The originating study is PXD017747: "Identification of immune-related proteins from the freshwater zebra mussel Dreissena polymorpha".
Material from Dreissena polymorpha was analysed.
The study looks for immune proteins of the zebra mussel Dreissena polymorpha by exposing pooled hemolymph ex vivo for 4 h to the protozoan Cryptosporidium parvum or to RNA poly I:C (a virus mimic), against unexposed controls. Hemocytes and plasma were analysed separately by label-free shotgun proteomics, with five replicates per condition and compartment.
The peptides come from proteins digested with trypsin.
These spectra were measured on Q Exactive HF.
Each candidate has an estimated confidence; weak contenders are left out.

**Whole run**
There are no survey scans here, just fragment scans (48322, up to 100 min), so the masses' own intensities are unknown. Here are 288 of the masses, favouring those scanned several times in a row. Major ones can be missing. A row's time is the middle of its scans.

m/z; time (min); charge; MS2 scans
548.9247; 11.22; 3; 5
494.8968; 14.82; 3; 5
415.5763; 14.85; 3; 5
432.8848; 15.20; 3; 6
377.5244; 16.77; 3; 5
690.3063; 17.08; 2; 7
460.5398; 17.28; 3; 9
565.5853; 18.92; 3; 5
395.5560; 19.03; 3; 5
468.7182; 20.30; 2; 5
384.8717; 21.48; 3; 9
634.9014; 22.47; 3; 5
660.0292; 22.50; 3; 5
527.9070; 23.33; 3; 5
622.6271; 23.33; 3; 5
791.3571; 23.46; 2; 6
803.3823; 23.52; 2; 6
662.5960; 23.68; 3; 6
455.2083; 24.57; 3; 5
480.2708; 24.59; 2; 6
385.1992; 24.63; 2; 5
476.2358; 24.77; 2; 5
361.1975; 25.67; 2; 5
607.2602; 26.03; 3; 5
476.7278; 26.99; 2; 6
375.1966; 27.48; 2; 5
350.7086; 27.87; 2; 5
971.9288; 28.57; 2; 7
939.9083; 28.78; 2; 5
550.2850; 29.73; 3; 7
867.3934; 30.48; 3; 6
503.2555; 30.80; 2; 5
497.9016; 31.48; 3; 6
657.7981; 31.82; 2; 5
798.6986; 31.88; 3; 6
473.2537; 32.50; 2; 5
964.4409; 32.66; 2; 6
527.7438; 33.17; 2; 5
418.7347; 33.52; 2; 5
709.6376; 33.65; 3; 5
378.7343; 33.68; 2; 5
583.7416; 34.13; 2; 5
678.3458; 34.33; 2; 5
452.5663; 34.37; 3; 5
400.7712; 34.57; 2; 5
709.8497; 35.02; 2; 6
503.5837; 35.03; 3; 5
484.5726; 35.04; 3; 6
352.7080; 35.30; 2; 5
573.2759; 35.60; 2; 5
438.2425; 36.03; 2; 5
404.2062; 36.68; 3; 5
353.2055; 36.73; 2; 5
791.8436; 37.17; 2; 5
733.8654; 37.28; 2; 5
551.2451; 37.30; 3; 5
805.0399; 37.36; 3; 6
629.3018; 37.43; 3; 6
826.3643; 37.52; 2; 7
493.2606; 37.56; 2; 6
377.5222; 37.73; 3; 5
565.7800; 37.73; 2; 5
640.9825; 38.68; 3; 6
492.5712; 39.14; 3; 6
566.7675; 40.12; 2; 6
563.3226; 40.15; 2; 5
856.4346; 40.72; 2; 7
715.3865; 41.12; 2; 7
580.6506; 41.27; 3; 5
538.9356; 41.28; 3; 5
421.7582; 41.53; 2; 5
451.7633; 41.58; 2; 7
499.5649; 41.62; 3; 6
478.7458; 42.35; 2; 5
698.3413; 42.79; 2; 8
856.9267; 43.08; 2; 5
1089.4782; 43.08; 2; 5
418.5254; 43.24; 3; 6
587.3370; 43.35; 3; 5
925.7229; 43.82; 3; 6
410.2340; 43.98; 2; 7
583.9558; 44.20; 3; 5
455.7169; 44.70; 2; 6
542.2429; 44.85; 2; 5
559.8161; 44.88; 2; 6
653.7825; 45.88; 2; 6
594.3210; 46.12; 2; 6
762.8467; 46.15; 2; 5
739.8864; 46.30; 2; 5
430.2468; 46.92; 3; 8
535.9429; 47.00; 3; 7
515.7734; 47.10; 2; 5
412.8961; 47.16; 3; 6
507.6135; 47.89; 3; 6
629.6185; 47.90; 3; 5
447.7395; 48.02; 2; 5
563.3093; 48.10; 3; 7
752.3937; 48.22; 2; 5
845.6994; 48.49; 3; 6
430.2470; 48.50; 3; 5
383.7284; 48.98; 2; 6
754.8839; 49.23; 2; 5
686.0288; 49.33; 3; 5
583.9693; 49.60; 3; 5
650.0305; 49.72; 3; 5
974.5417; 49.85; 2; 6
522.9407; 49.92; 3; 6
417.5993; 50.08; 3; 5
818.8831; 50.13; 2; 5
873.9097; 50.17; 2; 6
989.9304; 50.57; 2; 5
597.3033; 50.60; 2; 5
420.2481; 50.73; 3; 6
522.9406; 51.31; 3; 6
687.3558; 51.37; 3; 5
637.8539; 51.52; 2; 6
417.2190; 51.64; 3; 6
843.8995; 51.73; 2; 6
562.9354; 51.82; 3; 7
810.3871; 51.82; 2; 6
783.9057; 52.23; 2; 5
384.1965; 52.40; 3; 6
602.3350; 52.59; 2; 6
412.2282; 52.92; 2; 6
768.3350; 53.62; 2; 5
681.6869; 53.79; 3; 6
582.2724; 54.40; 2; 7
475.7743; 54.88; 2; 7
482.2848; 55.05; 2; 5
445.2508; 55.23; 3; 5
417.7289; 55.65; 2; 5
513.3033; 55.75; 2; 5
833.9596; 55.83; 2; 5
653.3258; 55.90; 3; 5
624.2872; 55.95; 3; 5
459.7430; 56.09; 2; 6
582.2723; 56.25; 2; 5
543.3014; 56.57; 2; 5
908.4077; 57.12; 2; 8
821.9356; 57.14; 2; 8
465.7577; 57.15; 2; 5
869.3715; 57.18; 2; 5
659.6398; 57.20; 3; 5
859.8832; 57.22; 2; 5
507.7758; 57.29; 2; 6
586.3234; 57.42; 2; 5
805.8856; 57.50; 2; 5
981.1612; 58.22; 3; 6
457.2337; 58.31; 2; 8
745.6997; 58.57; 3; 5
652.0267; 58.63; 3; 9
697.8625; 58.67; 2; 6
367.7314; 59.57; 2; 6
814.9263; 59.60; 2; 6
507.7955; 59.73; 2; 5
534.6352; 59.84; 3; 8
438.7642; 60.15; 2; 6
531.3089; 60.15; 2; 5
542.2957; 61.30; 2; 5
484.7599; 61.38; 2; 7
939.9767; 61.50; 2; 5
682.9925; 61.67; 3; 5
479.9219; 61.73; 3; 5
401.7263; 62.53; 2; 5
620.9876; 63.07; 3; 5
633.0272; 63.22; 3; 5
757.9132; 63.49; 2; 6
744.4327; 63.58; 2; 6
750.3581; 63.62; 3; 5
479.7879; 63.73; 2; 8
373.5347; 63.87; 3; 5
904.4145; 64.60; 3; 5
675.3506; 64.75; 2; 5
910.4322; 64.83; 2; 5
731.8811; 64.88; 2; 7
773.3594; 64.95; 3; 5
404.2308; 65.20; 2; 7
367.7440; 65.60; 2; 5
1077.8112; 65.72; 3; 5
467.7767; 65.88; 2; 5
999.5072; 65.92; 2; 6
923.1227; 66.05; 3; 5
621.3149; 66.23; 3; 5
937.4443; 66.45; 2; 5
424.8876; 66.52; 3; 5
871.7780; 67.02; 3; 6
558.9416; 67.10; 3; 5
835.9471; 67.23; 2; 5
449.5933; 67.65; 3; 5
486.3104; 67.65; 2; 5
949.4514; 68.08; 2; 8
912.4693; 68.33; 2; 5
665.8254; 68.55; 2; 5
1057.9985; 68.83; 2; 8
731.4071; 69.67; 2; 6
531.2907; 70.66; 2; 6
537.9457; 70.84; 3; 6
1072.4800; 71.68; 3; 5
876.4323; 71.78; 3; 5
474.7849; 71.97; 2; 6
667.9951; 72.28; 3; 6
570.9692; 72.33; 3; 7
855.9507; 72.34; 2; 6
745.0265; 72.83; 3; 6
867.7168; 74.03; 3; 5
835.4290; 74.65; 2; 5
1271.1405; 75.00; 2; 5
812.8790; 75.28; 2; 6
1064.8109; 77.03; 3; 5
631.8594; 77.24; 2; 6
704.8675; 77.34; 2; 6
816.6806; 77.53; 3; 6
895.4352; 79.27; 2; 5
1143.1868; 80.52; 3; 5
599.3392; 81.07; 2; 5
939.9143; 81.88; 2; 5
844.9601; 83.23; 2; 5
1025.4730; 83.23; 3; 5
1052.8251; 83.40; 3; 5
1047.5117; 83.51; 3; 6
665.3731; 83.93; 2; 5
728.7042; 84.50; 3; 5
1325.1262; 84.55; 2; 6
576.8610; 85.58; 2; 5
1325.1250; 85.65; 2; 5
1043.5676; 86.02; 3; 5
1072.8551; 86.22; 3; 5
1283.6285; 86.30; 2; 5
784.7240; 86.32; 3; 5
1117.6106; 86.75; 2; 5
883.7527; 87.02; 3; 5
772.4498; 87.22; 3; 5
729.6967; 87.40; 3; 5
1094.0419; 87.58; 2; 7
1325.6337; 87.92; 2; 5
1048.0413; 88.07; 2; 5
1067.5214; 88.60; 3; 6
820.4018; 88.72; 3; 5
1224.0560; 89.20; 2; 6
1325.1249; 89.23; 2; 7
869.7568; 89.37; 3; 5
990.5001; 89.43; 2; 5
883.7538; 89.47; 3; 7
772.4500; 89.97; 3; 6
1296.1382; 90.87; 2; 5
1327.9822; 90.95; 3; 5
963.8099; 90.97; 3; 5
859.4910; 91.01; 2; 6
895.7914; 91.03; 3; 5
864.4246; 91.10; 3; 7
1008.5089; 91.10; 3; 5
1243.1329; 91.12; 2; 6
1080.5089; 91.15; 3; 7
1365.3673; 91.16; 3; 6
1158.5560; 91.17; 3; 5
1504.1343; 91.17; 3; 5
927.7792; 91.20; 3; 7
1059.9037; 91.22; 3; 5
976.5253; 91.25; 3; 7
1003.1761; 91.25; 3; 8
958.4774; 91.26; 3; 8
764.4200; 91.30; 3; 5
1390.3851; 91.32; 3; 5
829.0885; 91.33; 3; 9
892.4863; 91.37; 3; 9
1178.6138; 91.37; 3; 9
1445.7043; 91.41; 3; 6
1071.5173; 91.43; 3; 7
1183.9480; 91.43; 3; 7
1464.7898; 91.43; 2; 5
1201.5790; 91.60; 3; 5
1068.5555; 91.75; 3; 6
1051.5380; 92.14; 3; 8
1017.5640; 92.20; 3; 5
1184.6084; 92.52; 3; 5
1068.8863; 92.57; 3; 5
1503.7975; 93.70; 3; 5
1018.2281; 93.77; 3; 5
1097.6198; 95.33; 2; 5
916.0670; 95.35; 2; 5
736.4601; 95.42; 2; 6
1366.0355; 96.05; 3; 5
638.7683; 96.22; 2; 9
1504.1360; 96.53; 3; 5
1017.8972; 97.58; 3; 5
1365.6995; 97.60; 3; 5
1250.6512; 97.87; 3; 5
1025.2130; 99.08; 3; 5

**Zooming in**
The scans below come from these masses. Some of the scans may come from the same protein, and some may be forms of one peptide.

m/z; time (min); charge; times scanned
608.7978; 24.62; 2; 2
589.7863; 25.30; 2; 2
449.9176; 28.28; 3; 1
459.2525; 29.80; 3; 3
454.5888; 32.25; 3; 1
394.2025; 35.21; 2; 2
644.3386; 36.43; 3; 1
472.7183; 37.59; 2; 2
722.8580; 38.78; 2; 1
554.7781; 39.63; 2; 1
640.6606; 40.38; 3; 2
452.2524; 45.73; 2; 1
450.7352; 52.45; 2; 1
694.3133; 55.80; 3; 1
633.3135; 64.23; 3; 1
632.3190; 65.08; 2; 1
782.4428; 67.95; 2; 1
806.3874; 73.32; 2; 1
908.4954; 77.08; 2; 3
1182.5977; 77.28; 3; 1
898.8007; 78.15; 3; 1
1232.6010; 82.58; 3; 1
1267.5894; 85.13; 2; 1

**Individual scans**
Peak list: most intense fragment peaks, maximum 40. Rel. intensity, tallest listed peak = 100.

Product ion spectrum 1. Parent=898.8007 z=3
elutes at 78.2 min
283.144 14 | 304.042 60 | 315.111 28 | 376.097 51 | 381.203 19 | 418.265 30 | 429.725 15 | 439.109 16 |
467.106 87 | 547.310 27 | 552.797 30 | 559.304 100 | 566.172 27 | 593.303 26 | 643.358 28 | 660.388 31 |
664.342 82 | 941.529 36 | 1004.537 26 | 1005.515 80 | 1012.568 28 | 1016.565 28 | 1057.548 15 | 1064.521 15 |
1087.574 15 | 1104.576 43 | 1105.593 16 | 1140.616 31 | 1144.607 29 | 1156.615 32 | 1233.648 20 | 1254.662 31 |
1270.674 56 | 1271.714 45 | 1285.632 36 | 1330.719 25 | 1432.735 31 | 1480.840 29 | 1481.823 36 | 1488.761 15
Top candidate: AAIHAEAPPFVEMSVQQEVLETGIK
Conf.: very strong
From: ATP synthase subunit beta (DPMN_063231, A0A9D4HJY7)
Annotated peaks: 418.27 = y4 | 547.31 = y5 | 660.39 = y6 | 1016.57 = y9 | 1144.61 = y10 | 1330.72 = y12 | 593.30 = b6 | 664.34 = b7 | 381.20 = b8++ | 429.73 = b9++ | 1005.52 = b10 | 1104.58 = b11 | 552.80 = b11++ | 1233.65 = b12 | 643.36 = y6-NH3

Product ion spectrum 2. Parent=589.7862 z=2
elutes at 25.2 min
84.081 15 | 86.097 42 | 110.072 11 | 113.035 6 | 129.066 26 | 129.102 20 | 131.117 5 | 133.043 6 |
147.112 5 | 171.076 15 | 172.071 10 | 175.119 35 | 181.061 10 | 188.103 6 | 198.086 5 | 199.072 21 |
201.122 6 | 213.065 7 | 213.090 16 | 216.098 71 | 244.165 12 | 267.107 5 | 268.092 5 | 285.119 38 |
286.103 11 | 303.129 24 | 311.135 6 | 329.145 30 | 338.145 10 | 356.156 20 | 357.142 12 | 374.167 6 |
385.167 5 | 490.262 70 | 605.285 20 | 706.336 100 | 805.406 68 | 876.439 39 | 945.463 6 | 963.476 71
Top candidate: TNSAVTDSVER
Conf.: very strong
From: Uncharacterized protein (DPMN_178345, A0A9D4EBX0)
Annotated peaks: 175.12 = y1 | 490.26 = y4 | 605.29 = y5 | 706.34 = y6 | 805.41 = y7 | 876.44 = y8 | 963.48 = y9 | 216.10 = b2 | 303.13 = b3 | 374.17 = b4 | 945.46 = y9-H2O | 198.09 = b2-H2O | 199.07 = b2-NH3 | 285.12 = b3-H2O | 286.10 = b3-NH3 | 356.16 = b4-H2O | 357.14 = b4-NH3 | 188.10 = a2 | 201.12 = VT internal

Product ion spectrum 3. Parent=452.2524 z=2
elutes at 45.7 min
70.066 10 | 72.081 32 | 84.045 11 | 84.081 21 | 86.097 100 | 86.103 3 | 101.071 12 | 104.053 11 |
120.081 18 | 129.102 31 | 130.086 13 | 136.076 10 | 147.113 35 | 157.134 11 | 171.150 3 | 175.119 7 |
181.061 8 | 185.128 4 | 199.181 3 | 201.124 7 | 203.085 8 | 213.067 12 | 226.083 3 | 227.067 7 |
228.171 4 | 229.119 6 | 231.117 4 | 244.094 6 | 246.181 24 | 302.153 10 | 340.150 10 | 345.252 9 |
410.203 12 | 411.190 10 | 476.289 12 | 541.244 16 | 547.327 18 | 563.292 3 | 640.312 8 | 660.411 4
Top candidate: QDLAMVVK
Conf.: very strong
From: C-type lectin domain-containing protein (DPMN_100949, A0A9D4LK64)
Annotated peaks: 147.11 = y1 | 246.18 = y2 | 345.25 = y3 | 476.29 = y4 | 547.33 = y5 | 660.41 = y6 | 244.09 = b2 | 129.10 = y1-H2O | 130.09 = y1-NH3 | 228.17 = y2-H2O | 226.08 = b2-H2O | 227.07 = b2-NH3 | 340.15 = b3-NH3 | 410.20 = b4-H2O | 411.19 = b4-NH3 | 541.24 = b5-H2O | 640.31 = b6-H2O | 101.07 = a1 | 157.13 = LA-CO internal | 185.13 = LA internal | 201.12 = DL-CO internal | 203.09 = AM internal | 229.12 = DL internal | 231.12 = MV internal | 302.15 = AMV internal | 72.08 = V immonium | 84.05 = Q-NH3 immonium | 84.08 = K-NH3 immonium | 86.10 = L/I immonium | 104.05 = M immonium

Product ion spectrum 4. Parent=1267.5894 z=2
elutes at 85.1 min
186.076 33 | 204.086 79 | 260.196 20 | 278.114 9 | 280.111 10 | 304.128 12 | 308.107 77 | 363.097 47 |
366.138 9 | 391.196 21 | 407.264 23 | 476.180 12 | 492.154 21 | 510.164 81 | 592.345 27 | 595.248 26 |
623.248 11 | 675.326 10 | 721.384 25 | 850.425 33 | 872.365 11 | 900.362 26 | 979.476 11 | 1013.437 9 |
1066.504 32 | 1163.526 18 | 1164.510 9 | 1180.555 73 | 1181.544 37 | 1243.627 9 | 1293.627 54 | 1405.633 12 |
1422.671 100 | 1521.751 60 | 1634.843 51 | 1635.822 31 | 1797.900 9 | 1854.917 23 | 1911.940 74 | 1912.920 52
Top candidate: FC[Carbamidomethyl]SDIGGYLVEINSEEENAFIK
Conf.: very strong
From: C-type lectin domain-containing protein (DPMN_100975, A0A9D4LGP6)
Annotated peaks: 260.20 = y2 | 407.26 = y3 | 592.35 = y5 | 721.38 = y6 | 850.43 = y7 | 979.48 = y8 | 1066.50 = y9 | 1180.56 = y10 | 1293.63 = y11 | 1422.67 = y12 | 1521.75 = y13 | 1634.84 = y14 | 1797.90 = y15 | 1854.92 = y16 | 1911.94 = y17 | 308.11 = b2 | 510.16 = b4 | 623.25 = b5 | 900.36 = b8 | 1013.44 = b9 | 1163.53 = y10-NH3 | 1405.63 = y12-NH3 | 492.15 = b4-H2O | 280.11 = a2 | 872.37 = a8 | 278.11 = GGY internal | 363.10 = C[Carbamidomethyl]SD internal | 391.20 = IGGY internal | 476.18 = C[Carbamidomethyl]SDI internal

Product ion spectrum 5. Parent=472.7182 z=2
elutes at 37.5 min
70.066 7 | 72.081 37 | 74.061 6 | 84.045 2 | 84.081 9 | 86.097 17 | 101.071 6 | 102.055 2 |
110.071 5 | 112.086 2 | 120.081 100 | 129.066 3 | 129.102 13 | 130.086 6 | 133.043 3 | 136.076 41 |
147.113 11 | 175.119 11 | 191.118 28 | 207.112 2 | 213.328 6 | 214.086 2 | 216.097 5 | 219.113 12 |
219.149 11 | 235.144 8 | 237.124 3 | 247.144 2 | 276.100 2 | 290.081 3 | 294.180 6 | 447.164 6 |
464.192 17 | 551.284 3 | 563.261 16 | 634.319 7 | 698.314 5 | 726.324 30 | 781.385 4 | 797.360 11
Top candidate: FAYVC[Carbamidomethyl]ER
Conf.: very strong
From: C-type lectin domain-containing protein (DPMN_100975, A0A9D4LGP6)
Annotated peaks: 175.12 = y1 | 464.19 = y3 | 563.26 = y4 | 726.32 = y5 | 797.36 = y6 | 219.11 = b2 | 447.16 = y3-NH3 | 191.12 = a2 | 290.08 = C[Carbamidomethyl]E internal | 72.08 = V immonium | 84.05 = E-H2O immonium | 102.06 = E immonium | 112.09 = R-NH3 immonium | 120.08 = F immonium | 133.04 = C(cam) immonium | 136.08 = Y immonium

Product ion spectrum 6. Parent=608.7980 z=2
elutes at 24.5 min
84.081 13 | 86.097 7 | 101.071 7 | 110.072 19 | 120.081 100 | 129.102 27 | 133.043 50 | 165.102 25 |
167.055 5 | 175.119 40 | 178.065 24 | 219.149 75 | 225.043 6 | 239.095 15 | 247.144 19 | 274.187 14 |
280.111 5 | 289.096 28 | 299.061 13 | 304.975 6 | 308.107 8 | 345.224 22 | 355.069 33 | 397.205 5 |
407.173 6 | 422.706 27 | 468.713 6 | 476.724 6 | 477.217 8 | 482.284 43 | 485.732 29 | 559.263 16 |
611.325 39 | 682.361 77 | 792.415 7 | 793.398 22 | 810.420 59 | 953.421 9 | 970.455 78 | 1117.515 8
Top candidate: VFC[Carbamidomethyl]QAEHAVR
Conf.: moderate
Annotated peaks: 175.12 = y1 | 274.19 = y2 | 345.22 = y3 | 482.28 = y4 | 611.33 = y5 | 682.36 = y6 | 810.42 = y7 | 970.46 = y8 | 485.73 = y8++ | 1117.52 = y9 | 559.26 = y9++ | 247.14 = b2 | 407.17 = b3 | 792.42 = y7-H2O | 793.40 = y7-NH3 | 397.21 = y7-NH3++ | 953.42 = y8-NH3 | 476.72 = y8-H2O++ | 477.22 = y8-NH3++ | 219.15 = a2 | 280.11 = FC[Carbamidomethyl]-CO internal | 289.10 = C[Carbamidomethyl]Q internal | 308.11 = FC[Carbamidomethyl] internal | 101.07 = Q immonium | 110.07 = H immonium | 120.08 = F immonium | 133.04 = C(cam) immonium

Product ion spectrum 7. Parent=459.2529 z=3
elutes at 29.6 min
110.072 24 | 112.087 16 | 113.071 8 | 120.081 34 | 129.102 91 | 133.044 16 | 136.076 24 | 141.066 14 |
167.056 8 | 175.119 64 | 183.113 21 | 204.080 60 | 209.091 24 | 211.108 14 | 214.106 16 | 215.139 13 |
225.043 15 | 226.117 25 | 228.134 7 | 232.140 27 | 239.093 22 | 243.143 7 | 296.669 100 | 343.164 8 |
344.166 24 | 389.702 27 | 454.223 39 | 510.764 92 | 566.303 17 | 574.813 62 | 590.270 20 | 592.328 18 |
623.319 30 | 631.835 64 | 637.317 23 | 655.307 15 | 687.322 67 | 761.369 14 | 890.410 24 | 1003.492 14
Top candidate: INKLEADFNRR
Conf.: very strong
From: C-type lectin domain-containing protein (DPMN_100975, A0A9D4LGP6)
Annotated peaks: 175.12 = y1 | 592.33 = y4 | 296.67 = y4++ | 389.70 = y6++ | 454.22 = y7++ | 510.76 = y8++ | 574.81 = y9++ | 631.84 = y10++ | 228.13 = b2 | 761.37 = y6-NH3 | 890.41 = y7-NH3 | 1003.49 = y8-NH3 | 566.30 = y9-NH3++ | 623.32 = y10-NH3++ | 211.11 = b2-NH3 | 243.14 = NK internal | 112.09 = R-NH3 immonium | 120.08 = F immonium

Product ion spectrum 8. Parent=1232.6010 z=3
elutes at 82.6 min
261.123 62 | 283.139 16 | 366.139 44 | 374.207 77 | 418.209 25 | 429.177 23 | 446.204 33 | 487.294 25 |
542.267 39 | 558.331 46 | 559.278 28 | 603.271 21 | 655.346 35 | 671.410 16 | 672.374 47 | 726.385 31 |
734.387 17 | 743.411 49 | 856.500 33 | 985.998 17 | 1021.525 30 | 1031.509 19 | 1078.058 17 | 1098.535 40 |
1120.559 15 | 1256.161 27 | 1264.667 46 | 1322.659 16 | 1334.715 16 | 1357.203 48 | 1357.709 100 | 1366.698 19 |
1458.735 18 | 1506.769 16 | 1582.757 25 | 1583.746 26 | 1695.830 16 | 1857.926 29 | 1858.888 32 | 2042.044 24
Top candidate: not identified

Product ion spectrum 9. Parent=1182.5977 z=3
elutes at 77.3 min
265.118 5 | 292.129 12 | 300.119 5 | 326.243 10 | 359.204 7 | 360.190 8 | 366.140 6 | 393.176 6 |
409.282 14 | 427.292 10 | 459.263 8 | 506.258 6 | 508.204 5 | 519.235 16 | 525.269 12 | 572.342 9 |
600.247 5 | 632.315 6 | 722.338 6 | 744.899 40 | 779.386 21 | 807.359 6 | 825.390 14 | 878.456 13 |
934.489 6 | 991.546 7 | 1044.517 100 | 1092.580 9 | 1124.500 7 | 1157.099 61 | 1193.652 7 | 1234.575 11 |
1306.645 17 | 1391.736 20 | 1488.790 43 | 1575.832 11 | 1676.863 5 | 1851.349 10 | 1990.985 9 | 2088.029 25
Top candidate: LVLTYQTDPSDPKPPGC[Carbamidomethyl]TSPPTTTLVFIC[Carbamidomethyl]PSR
Conf.: very strong
From: Secreted protein (DPMN_052491, A0A9D4CLL1)
Annotated peaks: 359.20 = y3 | 519.24 = y4 | 632.32 = y5 | 779.39 = y6 | 878.46 = y7 | 991.55 = y8 | 1092.58 = y9 | 1391.74 = y12 | 1488.79 = y13 | 744.90 = y13++ | 1575.83 = y14 | 1676.86 = y15 | 1990.99 = y18 | 2088.03 = y19 | 1044.52 = y19++ | 1157.10 = y21++ | 1306.65 = y24++ | 326.24 = b3 | 427.29 = b4 | 934.49 = b8 | 409.28 = b4-H2O | 572.34 = b5-H2O | 265.12 = TY internal | 292.13 = YQ internal | 300.12 = DPS internal | 393.18 = TYQ internal | 506.26 = LTYQ internal | 508.20 = YQTD internal | 525.27 = PSDPK internal | 600.25 = PPGC[Carbamidomethyl]TS internal

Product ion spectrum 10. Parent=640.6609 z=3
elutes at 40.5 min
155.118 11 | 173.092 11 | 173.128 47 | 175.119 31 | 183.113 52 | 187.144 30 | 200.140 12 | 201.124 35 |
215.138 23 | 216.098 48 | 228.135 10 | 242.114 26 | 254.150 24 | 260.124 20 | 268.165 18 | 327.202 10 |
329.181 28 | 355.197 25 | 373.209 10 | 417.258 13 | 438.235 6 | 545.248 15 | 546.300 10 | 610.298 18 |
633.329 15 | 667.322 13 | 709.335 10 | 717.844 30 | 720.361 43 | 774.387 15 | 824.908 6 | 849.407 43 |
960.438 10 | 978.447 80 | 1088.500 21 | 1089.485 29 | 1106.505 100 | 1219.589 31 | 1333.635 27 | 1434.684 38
Top candidate: LSATITNIQEESSENKR
Conf.: moderate
Annotated peaks: 175.12 = y1 | 417.26 = y3 | 546.30 = y4 | 633.33 = y5 | 720.36 = y6 | 849.41 = y7 | 978.45 = y8 | 1106.51 = y9 | 1219.59 = y10 | 610.30 = y10++ | 1333.64 = y11 | 667.32 = y11++ | 1434.68 = y12 | 717.84 = y12++ | 774.39 = y13++ | 824.91 = y14++ | 201.12 = b2 | 373.21 = b4 | 960.44 = y8-H2O | 1088.50 = y9-H2O | 1089.49 = y9-NH3 | 545.25 = y9-NH3++ | 709.34 = y12-NH3++ | 183.11 = b2-H2O | 254.15 = b3-H2O | 355.20 = b4-H2O | 173.13 = a2 | 173.09 = AT internal | 187.14 = TI-CO internal | 200.14 = NI-CO internal | 215.14 = TI internal | 216.10 = TN internal | 228.14 = NI internal | 242.11 = SAT-H2O internal | 260.12 = SAT internal | 329.18 = ITN internal

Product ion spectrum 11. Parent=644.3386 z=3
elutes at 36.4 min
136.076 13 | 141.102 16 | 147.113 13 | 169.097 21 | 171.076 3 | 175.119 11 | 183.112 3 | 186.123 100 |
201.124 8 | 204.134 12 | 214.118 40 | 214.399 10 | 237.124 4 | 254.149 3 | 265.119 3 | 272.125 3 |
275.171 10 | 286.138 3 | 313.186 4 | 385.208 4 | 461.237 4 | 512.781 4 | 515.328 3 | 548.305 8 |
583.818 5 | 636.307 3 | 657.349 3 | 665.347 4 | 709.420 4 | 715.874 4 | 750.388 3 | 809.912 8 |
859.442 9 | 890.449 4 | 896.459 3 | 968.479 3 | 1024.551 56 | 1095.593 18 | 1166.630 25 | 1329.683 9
Top candidate: NVVTSTYAAPNRPVGEAGK
Conf.: very strong
From: IF rod domain-containing protein (DPMN_148572, A0A9D4FB47)
Annotated peaks: 147.11 = y1 | 204.13 = y2 | 275.17 = y3 | 461.24 = y5 | 657.35 = y7 | 1024.55 = y10 | 512.78 = y10++ | 1095.59 = y11 | 548.31 = y11++ | 1166.63 = y12 | 583.82 = y12++ | 1329.68 = y13 | 665.35 = y13++ | 715.87 = y14++ | 809.91 = y16++ | 859.44 = y17++ | 214.12 = b2 | 313.19 = b3 | 750.39 = y15-H2O++ | 186.12 = a2 | 141.10 = AP-CO internal | 169.10 = AP internal | 183.11 = VT-H2O internal | 201.12 = VT internal | 237.12 = TY-CO internal | 254.15 = PVG internal | 265.12 = TY internal | 286.14 = VGE internal | 136.08 = Y immonium

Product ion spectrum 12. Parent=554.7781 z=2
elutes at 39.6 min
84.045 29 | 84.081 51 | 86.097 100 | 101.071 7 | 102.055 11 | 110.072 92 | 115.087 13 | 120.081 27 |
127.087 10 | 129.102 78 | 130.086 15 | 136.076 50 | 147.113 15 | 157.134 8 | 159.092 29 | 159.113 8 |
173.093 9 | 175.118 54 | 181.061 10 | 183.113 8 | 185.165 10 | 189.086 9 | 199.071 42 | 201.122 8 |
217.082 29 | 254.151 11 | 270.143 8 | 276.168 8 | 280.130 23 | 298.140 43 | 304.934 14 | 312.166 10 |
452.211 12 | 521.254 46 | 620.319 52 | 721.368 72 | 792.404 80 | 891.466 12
Top candidate: ESVATVMNTR with an M+1 precursor
Conf.: very strong
From: IF rod domain-containing protein (DPMN_148572, A0A9D4FB47)
Annotated peaks: 175.12 = y1 | 276.17 = y2 | 521.25 = y4 | 620.32 = y5 | 721.37 = y6 | 792.40 = y7 | 891.47 = y8 | 217.08 = b2 | 199.07 = b2-H2O | 298.14 = b3-H2O | 102.06 = a1 | 189.09 = a2 | 173.09 = AT internal | 183.11 = TV-H2O internal | 201.12 = TV internal | 84.05 = E-H2O immonium

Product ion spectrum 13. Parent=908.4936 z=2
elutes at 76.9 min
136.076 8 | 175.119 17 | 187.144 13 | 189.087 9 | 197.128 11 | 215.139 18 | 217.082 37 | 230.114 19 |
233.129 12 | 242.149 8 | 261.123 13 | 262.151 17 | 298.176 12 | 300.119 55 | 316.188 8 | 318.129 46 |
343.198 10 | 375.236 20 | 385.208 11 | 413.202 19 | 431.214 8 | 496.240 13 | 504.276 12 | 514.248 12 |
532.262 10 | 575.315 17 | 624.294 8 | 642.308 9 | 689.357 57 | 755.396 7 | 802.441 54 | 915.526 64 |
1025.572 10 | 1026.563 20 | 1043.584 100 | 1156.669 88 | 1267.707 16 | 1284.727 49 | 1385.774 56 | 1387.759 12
Top candidate: SETLTQLQLINAEIN[Deamidated]K
Conf.: strong
From: C-type lectin domain-containing protein (DPMN_100949, A0A9D4LK64)
Annotated peaks: 504.28 = y4 | 575.32 = y5 | 689.36 = y6 | 802.44 = y7 | 915.53 = y8 | 1043.58 = y9 | 1156.67 = y10 | 1284.73 = y11 | 1385.77 = y12 | 217.08 = b2 | 318.13 = b3 | 431.21 = b4 | 532.26 = b5 | 1025.57 = y9-H2O | 1026.56 = y9-NH3 | 1267.71 = y11-NH3 | 300.12 = b3-H2O | 413.20 = b4-H2O | 514.25 = b5-H2O | 642.31 = b6-H2O | 755.40 = b7-H2O | 189.09 = a2 | 230.11 = TQ internal | 316.19 = TLT internal

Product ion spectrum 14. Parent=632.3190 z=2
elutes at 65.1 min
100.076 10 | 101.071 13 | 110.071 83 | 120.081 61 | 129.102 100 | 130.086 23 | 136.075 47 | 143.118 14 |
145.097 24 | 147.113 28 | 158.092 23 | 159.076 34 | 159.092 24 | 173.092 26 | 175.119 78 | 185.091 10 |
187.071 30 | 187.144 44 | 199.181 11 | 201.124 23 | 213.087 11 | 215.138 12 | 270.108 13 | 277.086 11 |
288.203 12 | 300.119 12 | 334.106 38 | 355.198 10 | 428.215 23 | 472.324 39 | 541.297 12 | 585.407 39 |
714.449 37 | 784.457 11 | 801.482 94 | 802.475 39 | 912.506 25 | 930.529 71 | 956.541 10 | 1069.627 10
Top candidate: not identified

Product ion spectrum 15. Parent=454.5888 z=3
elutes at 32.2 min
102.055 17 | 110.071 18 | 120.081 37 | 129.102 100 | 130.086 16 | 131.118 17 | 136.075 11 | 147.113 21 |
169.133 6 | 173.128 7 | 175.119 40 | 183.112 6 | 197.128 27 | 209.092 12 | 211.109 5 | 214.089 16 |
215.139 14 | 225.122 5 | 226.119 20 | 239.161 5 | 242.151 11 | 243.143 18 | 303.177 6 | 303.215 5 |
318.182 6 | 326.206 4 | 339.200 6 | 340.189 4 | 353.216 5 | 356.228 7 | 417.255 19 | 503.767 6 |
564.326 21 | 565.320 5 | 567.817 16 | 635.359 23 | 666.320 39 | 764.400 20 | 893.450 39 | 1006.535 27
Top candidate: no reliable match

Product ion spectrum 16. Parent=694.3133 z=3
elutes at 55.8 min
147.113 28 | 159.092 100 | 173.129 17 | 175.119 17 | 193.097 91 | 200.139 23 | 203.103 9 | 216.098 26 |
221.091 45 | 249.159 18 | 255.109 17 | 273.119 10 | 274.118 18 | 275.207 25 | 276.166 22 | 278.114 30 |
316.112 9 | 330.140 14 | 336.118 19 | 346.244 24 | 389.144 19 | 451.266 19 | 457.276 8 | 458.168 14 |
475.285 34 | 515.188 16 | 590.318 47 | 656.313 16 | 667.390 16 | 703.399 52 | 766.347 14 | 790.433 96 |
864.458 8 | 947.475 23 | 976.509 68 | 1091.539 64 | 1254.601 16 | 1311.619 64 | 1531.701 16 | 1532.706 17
Top candidate: GGYGSQGYGYDWSLDEAKK
Conf.: very strong
From: phenylalanine--tRNA ligase (DPMN_177105, A0A9D4IIQ1)
Annotated peaks: 147.11 = y1 | 275.21 = y2 | 346.24 = y3 | 475.29 = y4 | 590.32 = y5 | 703.40 = y6 | 790.43 = y7 | 976.51 = y8 | 1091.54 = y9 | 1254.60 = y10 | 1311.62 = y11 | 656.31 = y11++ | 1531.70 = y13 | 766.35 = y13++ | 278.11 = b3 | 457.28 = y4-H2O | 193.10 = GY-CO internal | 200.14 = AK internal | 216.10 = SQ internal | 221.09 = GY internal | 255.11 = GSQ-H2O internal | 273.12 = GSQ internal | 274.12 = WS internal | 316.11 = DEA internal | 330.14 = GSQG internal | 336.12 = GYD internal | 389.14 = DWS internal | 159.09 = W immonium | 1532.71 = y13 iso1

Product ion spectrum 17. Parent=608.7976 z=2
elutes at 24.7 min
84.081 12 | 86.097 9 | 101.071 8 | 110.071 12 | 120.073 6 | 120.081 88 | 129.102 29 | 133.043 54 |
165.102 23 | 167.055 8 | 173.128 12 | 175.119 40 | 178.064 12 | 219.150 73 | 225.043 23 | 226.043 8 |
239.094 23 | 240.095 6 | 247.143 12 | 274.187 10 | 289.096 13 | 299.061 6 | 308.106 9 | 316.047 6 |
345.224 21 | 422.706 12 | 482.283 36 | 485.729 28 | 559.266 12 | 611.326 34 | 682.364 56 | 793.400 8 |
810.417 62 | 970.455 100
Top candidate: VFC[Carbamidomethyl]QAEHAVR
Conf.: moderate
Annotated peaks: 175.12 = y1 | 274.19 = y2 | 345.22 = y3 | 482.28 = y4 | 611.33 = y5 | 682.36 = y6 | 810.42 = y7 | 970.46 = y8 | 485.73 = y8++ | 559.27 = y9++ | 247.14 = b2 | 793.40 = y7-NH3 | 219.15 = a2 | 289.10 = C[Carbamidomethyl]Q internal | 308.11 = FC[Carbamidomethyl] internal | 101.07 = Q immonium | 110.07 = H immonium | 120.08 = F immonium | 133.04 = C(cam) immonium

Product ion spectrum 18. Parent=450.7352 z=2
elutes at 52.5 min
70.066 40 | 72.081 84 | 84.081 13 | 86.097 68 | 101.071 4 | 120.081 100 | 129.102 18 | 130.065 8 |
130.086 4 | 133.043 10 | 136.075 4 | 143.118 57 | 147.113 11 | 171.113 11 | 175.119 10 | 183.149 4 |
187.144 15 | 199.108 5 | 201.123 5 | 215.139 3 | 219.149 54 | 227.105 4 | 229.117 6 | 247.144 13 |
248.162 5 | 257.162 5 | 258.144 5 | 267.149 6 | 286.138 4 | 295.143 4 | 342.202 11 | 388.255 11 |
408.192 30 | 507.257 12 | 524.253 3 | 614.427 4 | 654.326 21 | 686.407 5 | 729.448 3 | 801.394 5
Top candidate: VFFVC[Carbamidomethyl]TK
Conf.: very strong
From: Methyltransferase domain-containing protein (DPMN_110620, A0A9D4QN96)
Annotated peaks: 147.11 = y1 | 248.16 = y2 | 408.19 = y3 | 507.26 = y4 | 654.33 = y5 | 801.39 = y6 | 247.14 = b2 | 129.10 = y1-H2O | 130.09 = y1-NH3 | 219.15 = a2 | 267.15 = FF-CO internal | 295.14 = FF internal | 72.08 = V immonium | 84.08 = K-NH3 immonium | 120.08 = F immonium | 133.04 = C(cam) immonium

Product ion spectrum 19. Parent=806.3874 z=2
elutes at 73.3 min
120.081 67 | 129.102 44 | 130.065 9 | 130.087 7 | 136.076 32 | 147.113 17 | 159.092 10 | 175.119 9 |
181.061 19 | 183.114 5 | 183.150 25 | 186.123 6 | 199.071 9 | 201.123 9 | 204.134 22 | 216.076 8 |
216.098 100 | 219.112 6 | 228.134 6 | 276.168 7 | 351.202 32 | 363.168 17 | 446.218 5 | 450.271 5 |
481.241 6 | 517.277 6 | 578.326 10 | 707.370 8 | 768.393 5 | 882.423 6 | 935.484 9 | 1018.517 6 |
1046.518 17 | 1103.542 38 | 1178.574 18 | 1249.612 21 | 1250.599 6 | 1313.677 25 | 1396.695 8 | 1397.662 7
Top candidate: SQFADQDIEQVFGK
Conf.: very strong
From: Uncharacterized protein (DPMN_139111, A0A9D4G540)
Annotated peaks: 147.11 = y1 | 204.13 = y2 | 351.20 = y3 | 450.27 = y4 | 578.33 = y5 | 707.37 = y6 | 935.48 = y8 | 1178.57 = y10 | 1249.61 = y11 | 1396.70 = y12 | 216.10 = b2 | 363.17 = b3 | 129.10 = y1-H2O | 130.09 = y1-NH3 | 186.12 = y2-H2O | 1046.52 = y9-NH3 | 199.07 = b2-NH3 | 219.11 = FA internal | 228.13 = QV internal | 120.08 = F immonium

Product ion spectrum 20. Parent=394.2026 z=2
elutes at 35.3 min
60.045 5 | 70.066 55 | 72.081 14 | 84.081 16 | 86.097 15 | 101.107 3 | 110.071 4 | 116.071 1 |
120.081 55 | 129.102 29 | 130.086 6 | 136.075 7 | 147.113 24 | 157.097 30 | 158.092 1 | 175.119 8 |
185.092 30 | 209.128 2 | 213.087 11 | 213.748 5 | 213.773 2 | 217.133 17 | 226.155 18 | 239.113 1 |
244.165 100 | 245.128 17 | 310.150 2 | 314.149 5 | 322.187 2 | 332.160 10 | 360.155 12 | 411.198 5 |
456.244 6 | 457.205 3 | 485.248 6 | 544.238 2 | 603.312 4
Top candidate: no peptide assigned

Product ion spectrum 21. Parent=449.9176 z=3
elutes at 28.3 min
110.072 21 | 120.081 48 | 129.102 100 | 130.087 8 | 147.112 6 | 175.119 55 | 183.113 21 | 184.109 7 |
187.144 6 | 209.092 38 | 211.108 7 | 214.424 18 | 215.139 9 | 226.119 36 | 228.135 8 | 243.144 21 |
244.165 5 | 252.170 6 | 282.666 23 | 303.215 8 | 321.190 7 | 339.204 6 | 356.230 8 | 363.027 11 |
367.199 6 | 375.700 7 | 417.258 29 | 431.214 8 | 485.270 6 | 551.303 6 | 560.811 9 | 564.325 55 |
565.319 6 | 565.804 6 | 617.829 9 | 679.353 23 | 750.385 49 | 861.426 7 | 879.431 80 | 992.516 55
Top candidate: INKLEADFNKR
Conf.: very strong
From: C-type lectin domain-containing protein (DPMN_100975, A0A9D4LGP6)
Annotated peaks: 175.12 = y1 | 303.22 = y2 | 417.26 = y3 | 564.33 = y4 | 282.67 = y4++ | 679.35 = y5 | 750.39 = y6 | 375.70 = y6++ | 879.43 = y7 | 992.52 = y8 | 560.81 = y9++ | 617.83 = y10++ | 228.14 = b2 | 356.23 = b3 | 861.43 = y7-H2O | 431.21 = y7-H2O++ | 211.11 = b2-NH3 | 339.20 = b3-NH3 | 243.14 = NK internal | 485.27 = NKLE internal | 120.08 = F immonium

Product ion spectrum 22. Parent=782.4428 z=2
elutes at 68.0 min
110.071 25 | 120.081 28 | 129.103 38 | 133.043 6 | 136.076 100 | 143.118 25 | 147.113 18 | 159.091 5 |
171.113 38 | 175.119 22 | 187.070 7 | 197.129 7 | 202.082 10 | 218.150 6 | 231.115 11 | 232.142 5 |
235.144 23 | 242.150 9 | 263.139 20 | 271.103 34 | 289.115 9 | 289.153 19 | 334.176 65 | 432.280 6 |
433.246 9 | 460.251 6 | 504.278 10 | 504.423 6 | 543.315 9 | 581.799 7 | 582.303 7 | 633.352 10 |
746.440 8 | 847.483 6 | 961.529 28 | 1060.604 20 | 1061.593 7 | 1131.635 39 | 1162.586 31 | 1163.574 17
Top candidate: AVYVAVNTLSNTLAK
Conf.: very strong
From: Uncharacterized protein (DPMN_139111, A0A9D4G540)
Annotated peaks: 147.11 = y1 | 218.15 = y2 | 432.28 = y4 | 633.35 = y6 | 746.44 = y7 | 847.48 = y8 | 961.53 = y9 | 1060.60 = y10 | 1131.64 = y11 | 171.11 = b2 | 334.18 = b3 | 433.25 = b4 | 504.28 = b5 | 129.10 = y1-H2O | 143.12 = a2 | 202.08 = SN internal | 235.14 = VY-CO internal | 263.14 = VY internal | 136.08 = Y immonium

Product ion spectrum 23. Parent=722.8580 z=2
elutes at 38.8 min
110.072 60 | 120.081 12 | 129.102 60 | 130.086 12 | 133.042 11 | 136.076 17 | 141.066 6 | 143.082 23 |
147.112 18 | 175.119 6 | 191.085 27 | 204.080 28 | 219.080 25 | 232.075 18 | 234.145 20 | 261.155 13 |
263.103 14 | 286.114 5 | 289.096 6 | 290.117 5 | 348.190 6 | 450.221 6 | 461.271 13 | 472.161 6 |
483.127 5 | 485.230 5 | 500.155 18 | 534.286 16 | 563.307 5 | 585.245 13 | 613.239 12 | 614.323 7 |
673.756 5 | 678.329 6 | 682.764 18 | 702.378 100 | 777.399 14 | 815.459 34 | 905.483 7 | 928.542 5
Top candidate: SMASYKVDISESK
Conf.: strong
From: C-type lectin domain-containing protein (DPMN_100975, A0A9D4LGP6)
Annotated peaks: 147.11 = y1 | 234.15 = y2 | 450.22 = y4 | 563.31 = y5 | 678.33 = y6 | 777.40 = y7 | 219.08 = b2 | 290.12 = b3 | 129.10 = y1-H2O | 130.09 = y1-NH3 | 191.09 = a2 | 136.08 = Y immonium

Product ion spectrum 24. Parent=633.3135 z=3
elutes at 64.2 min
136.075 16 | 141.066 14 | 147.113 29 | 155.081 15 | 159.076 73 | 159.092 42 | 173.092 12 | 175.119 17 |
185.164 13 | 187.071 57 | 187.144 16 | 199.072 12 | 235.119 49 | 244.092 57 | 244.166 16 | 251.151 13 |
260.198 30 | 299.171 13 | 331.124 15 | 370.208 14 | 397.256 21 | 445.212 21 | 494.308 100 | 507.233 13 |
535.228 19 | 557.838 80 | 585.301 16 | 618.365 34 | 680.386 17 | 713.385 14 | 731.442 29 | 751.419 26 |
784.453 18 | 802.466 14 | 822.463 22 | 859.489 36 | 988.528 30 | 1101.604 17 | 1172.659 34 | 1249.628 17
Top candidate: YGPSLMPGGSEAAWPHIK
Conf.: strong
From: 6-phosphogluconate dehydrogenase, decarboxylating (DPMN_119591, A0A9D4GMA0)
Annotated peaks: 147.11 = y1 | 260.20 = y2 | 397.26 = y3 | 494.31 = y4 | 680.39 = y5 | 751.42 = y6 | 822.46 = y7 | 1249.63 = y12 | 331.12 = GGSE internal | 136.08 = Y immonium | 159.09 = W immonium
Another precursor seems to contribute: DAGAGGLALAIEGPSKTEIK, charge 3, m/z 633.34; its peaks: 187.07 = b2 | 244.09 = b3 | 802.47 = y7 | 859.49 = y8 | 988.53 = y9

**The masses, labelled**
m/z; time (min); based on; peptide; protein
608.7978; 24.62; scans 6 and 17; VFC[Carbamidomethyl]QAEHAVR (uncertain); -
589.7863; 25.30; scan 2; TNSAVTDSVER; Uncharacterized protein (A0A9D4EBX0)
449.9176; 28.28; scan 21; INKLEADFNKR; C-type lectin domain-containing protein (A0A9D4LGP6)
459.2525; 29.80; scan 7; INKLEADFNRR; C-type lectin domain-containing protein (A0A9D4LGP6)
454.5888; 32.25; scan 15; unknown; -
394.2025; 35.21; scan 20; unknown; -
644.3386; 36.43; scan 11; NVVTSTYAAPNRPVGEAGK; IF rod domain-containing protein (A0A9D4FB47)
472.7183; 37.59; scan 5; FAYVC[Carbamidomethyl]ER; C-type lectin domain-containing protein (A0A9D4LGP6)
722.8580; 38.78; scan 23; SMASYKVDISESK; C-type lectin domain-containing protein (A0A9D4LGP6)
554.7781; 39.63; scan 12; ESVATVMNTR with an M+1 precursor; IF rod domain-containing protein (A0A9D4FB47)
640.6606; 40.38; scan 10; LSATITNIQEESSENKR (uncertain); -
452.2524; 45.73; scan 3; QDLAMVVK; C-type lectin domain-containing protein (A0A9D4LK64)
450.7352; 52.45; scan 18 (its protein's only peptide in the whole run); VFFVC[Carbamidomethyl]TK; Methyltransferase domain-containing protein (A0A9D4QN96) (rests on one peptide)
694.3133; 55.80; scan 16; GGYGSQGYGYDWSLDEAKK; phenylalanine--tRNA ligase (A0A9D4IIQ1)
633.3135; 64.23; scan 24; YGPSLMPGGSEAAWPHIK; 6-phosphogluconate dehydrogenase, decarboxylating (A0A9D4GMA0)
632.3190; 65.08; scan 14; unknown; -
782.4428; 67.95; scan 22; AVYVAVNTLSNTLAK; Uncharacterized protein (A0A9D4G540)
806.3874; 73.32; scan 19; SQFADQDIEQVFGK; Uncharacterized protein (A0A9D4G540)
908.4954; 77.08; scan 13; SETLTQLQLINAEIN[Deamidated]K; C-type lectin domain-containing protein (A0A9D4LK64)
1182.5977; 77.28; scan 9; LVLTYQTDPSDPKPPGC[Carbamidomethyl]TSPPTTTLVFIC[Carbamidomethyl]PSR; Secreted protein (A0A9D4CLL1)
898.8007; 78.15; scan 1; AAIHAEAPPFVEMSVQQEVLETGIK; ATP synthase subunit beta (A0A9D4HJY7)
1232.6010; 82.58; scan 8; unknown; -
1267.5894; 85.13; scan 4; FC[Carbamidomethyl]SDIGGYLVEINSEEENAFIK; C-type lectin domain-containing protein (A0A9D4LGP6)

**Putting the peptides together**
- Scans 3 and 13: 2 peptides of C-type lectin domain-containing protein (DPMN_100949, A0A9D4LK64). These scans cover residues 37-44 and 135-150 of its 367 residues.
- Scans 4, 5, 7, 21 and 23: 5 peptides of C-type lectin domain-containing protein (DPMN_100975, A0A9D4LGP6). These scans cover residues 206-218, 306-316, 334-344, 379-400 and 476-482 of its 485 residues.
- Scans 11 and 12: 2 peptides of IF rod domain-containing protein (DPMN_148572, A0A9D4FB47). These scans cover residues 47-65 and 69-78 of its 169 residues.
- Scans 19 and 22: 2 peptides of Uncharacterized protein (DPMN_139111, A0A9D4G540). These scans cover residues 100-113 and 339-353 of its 818 residues.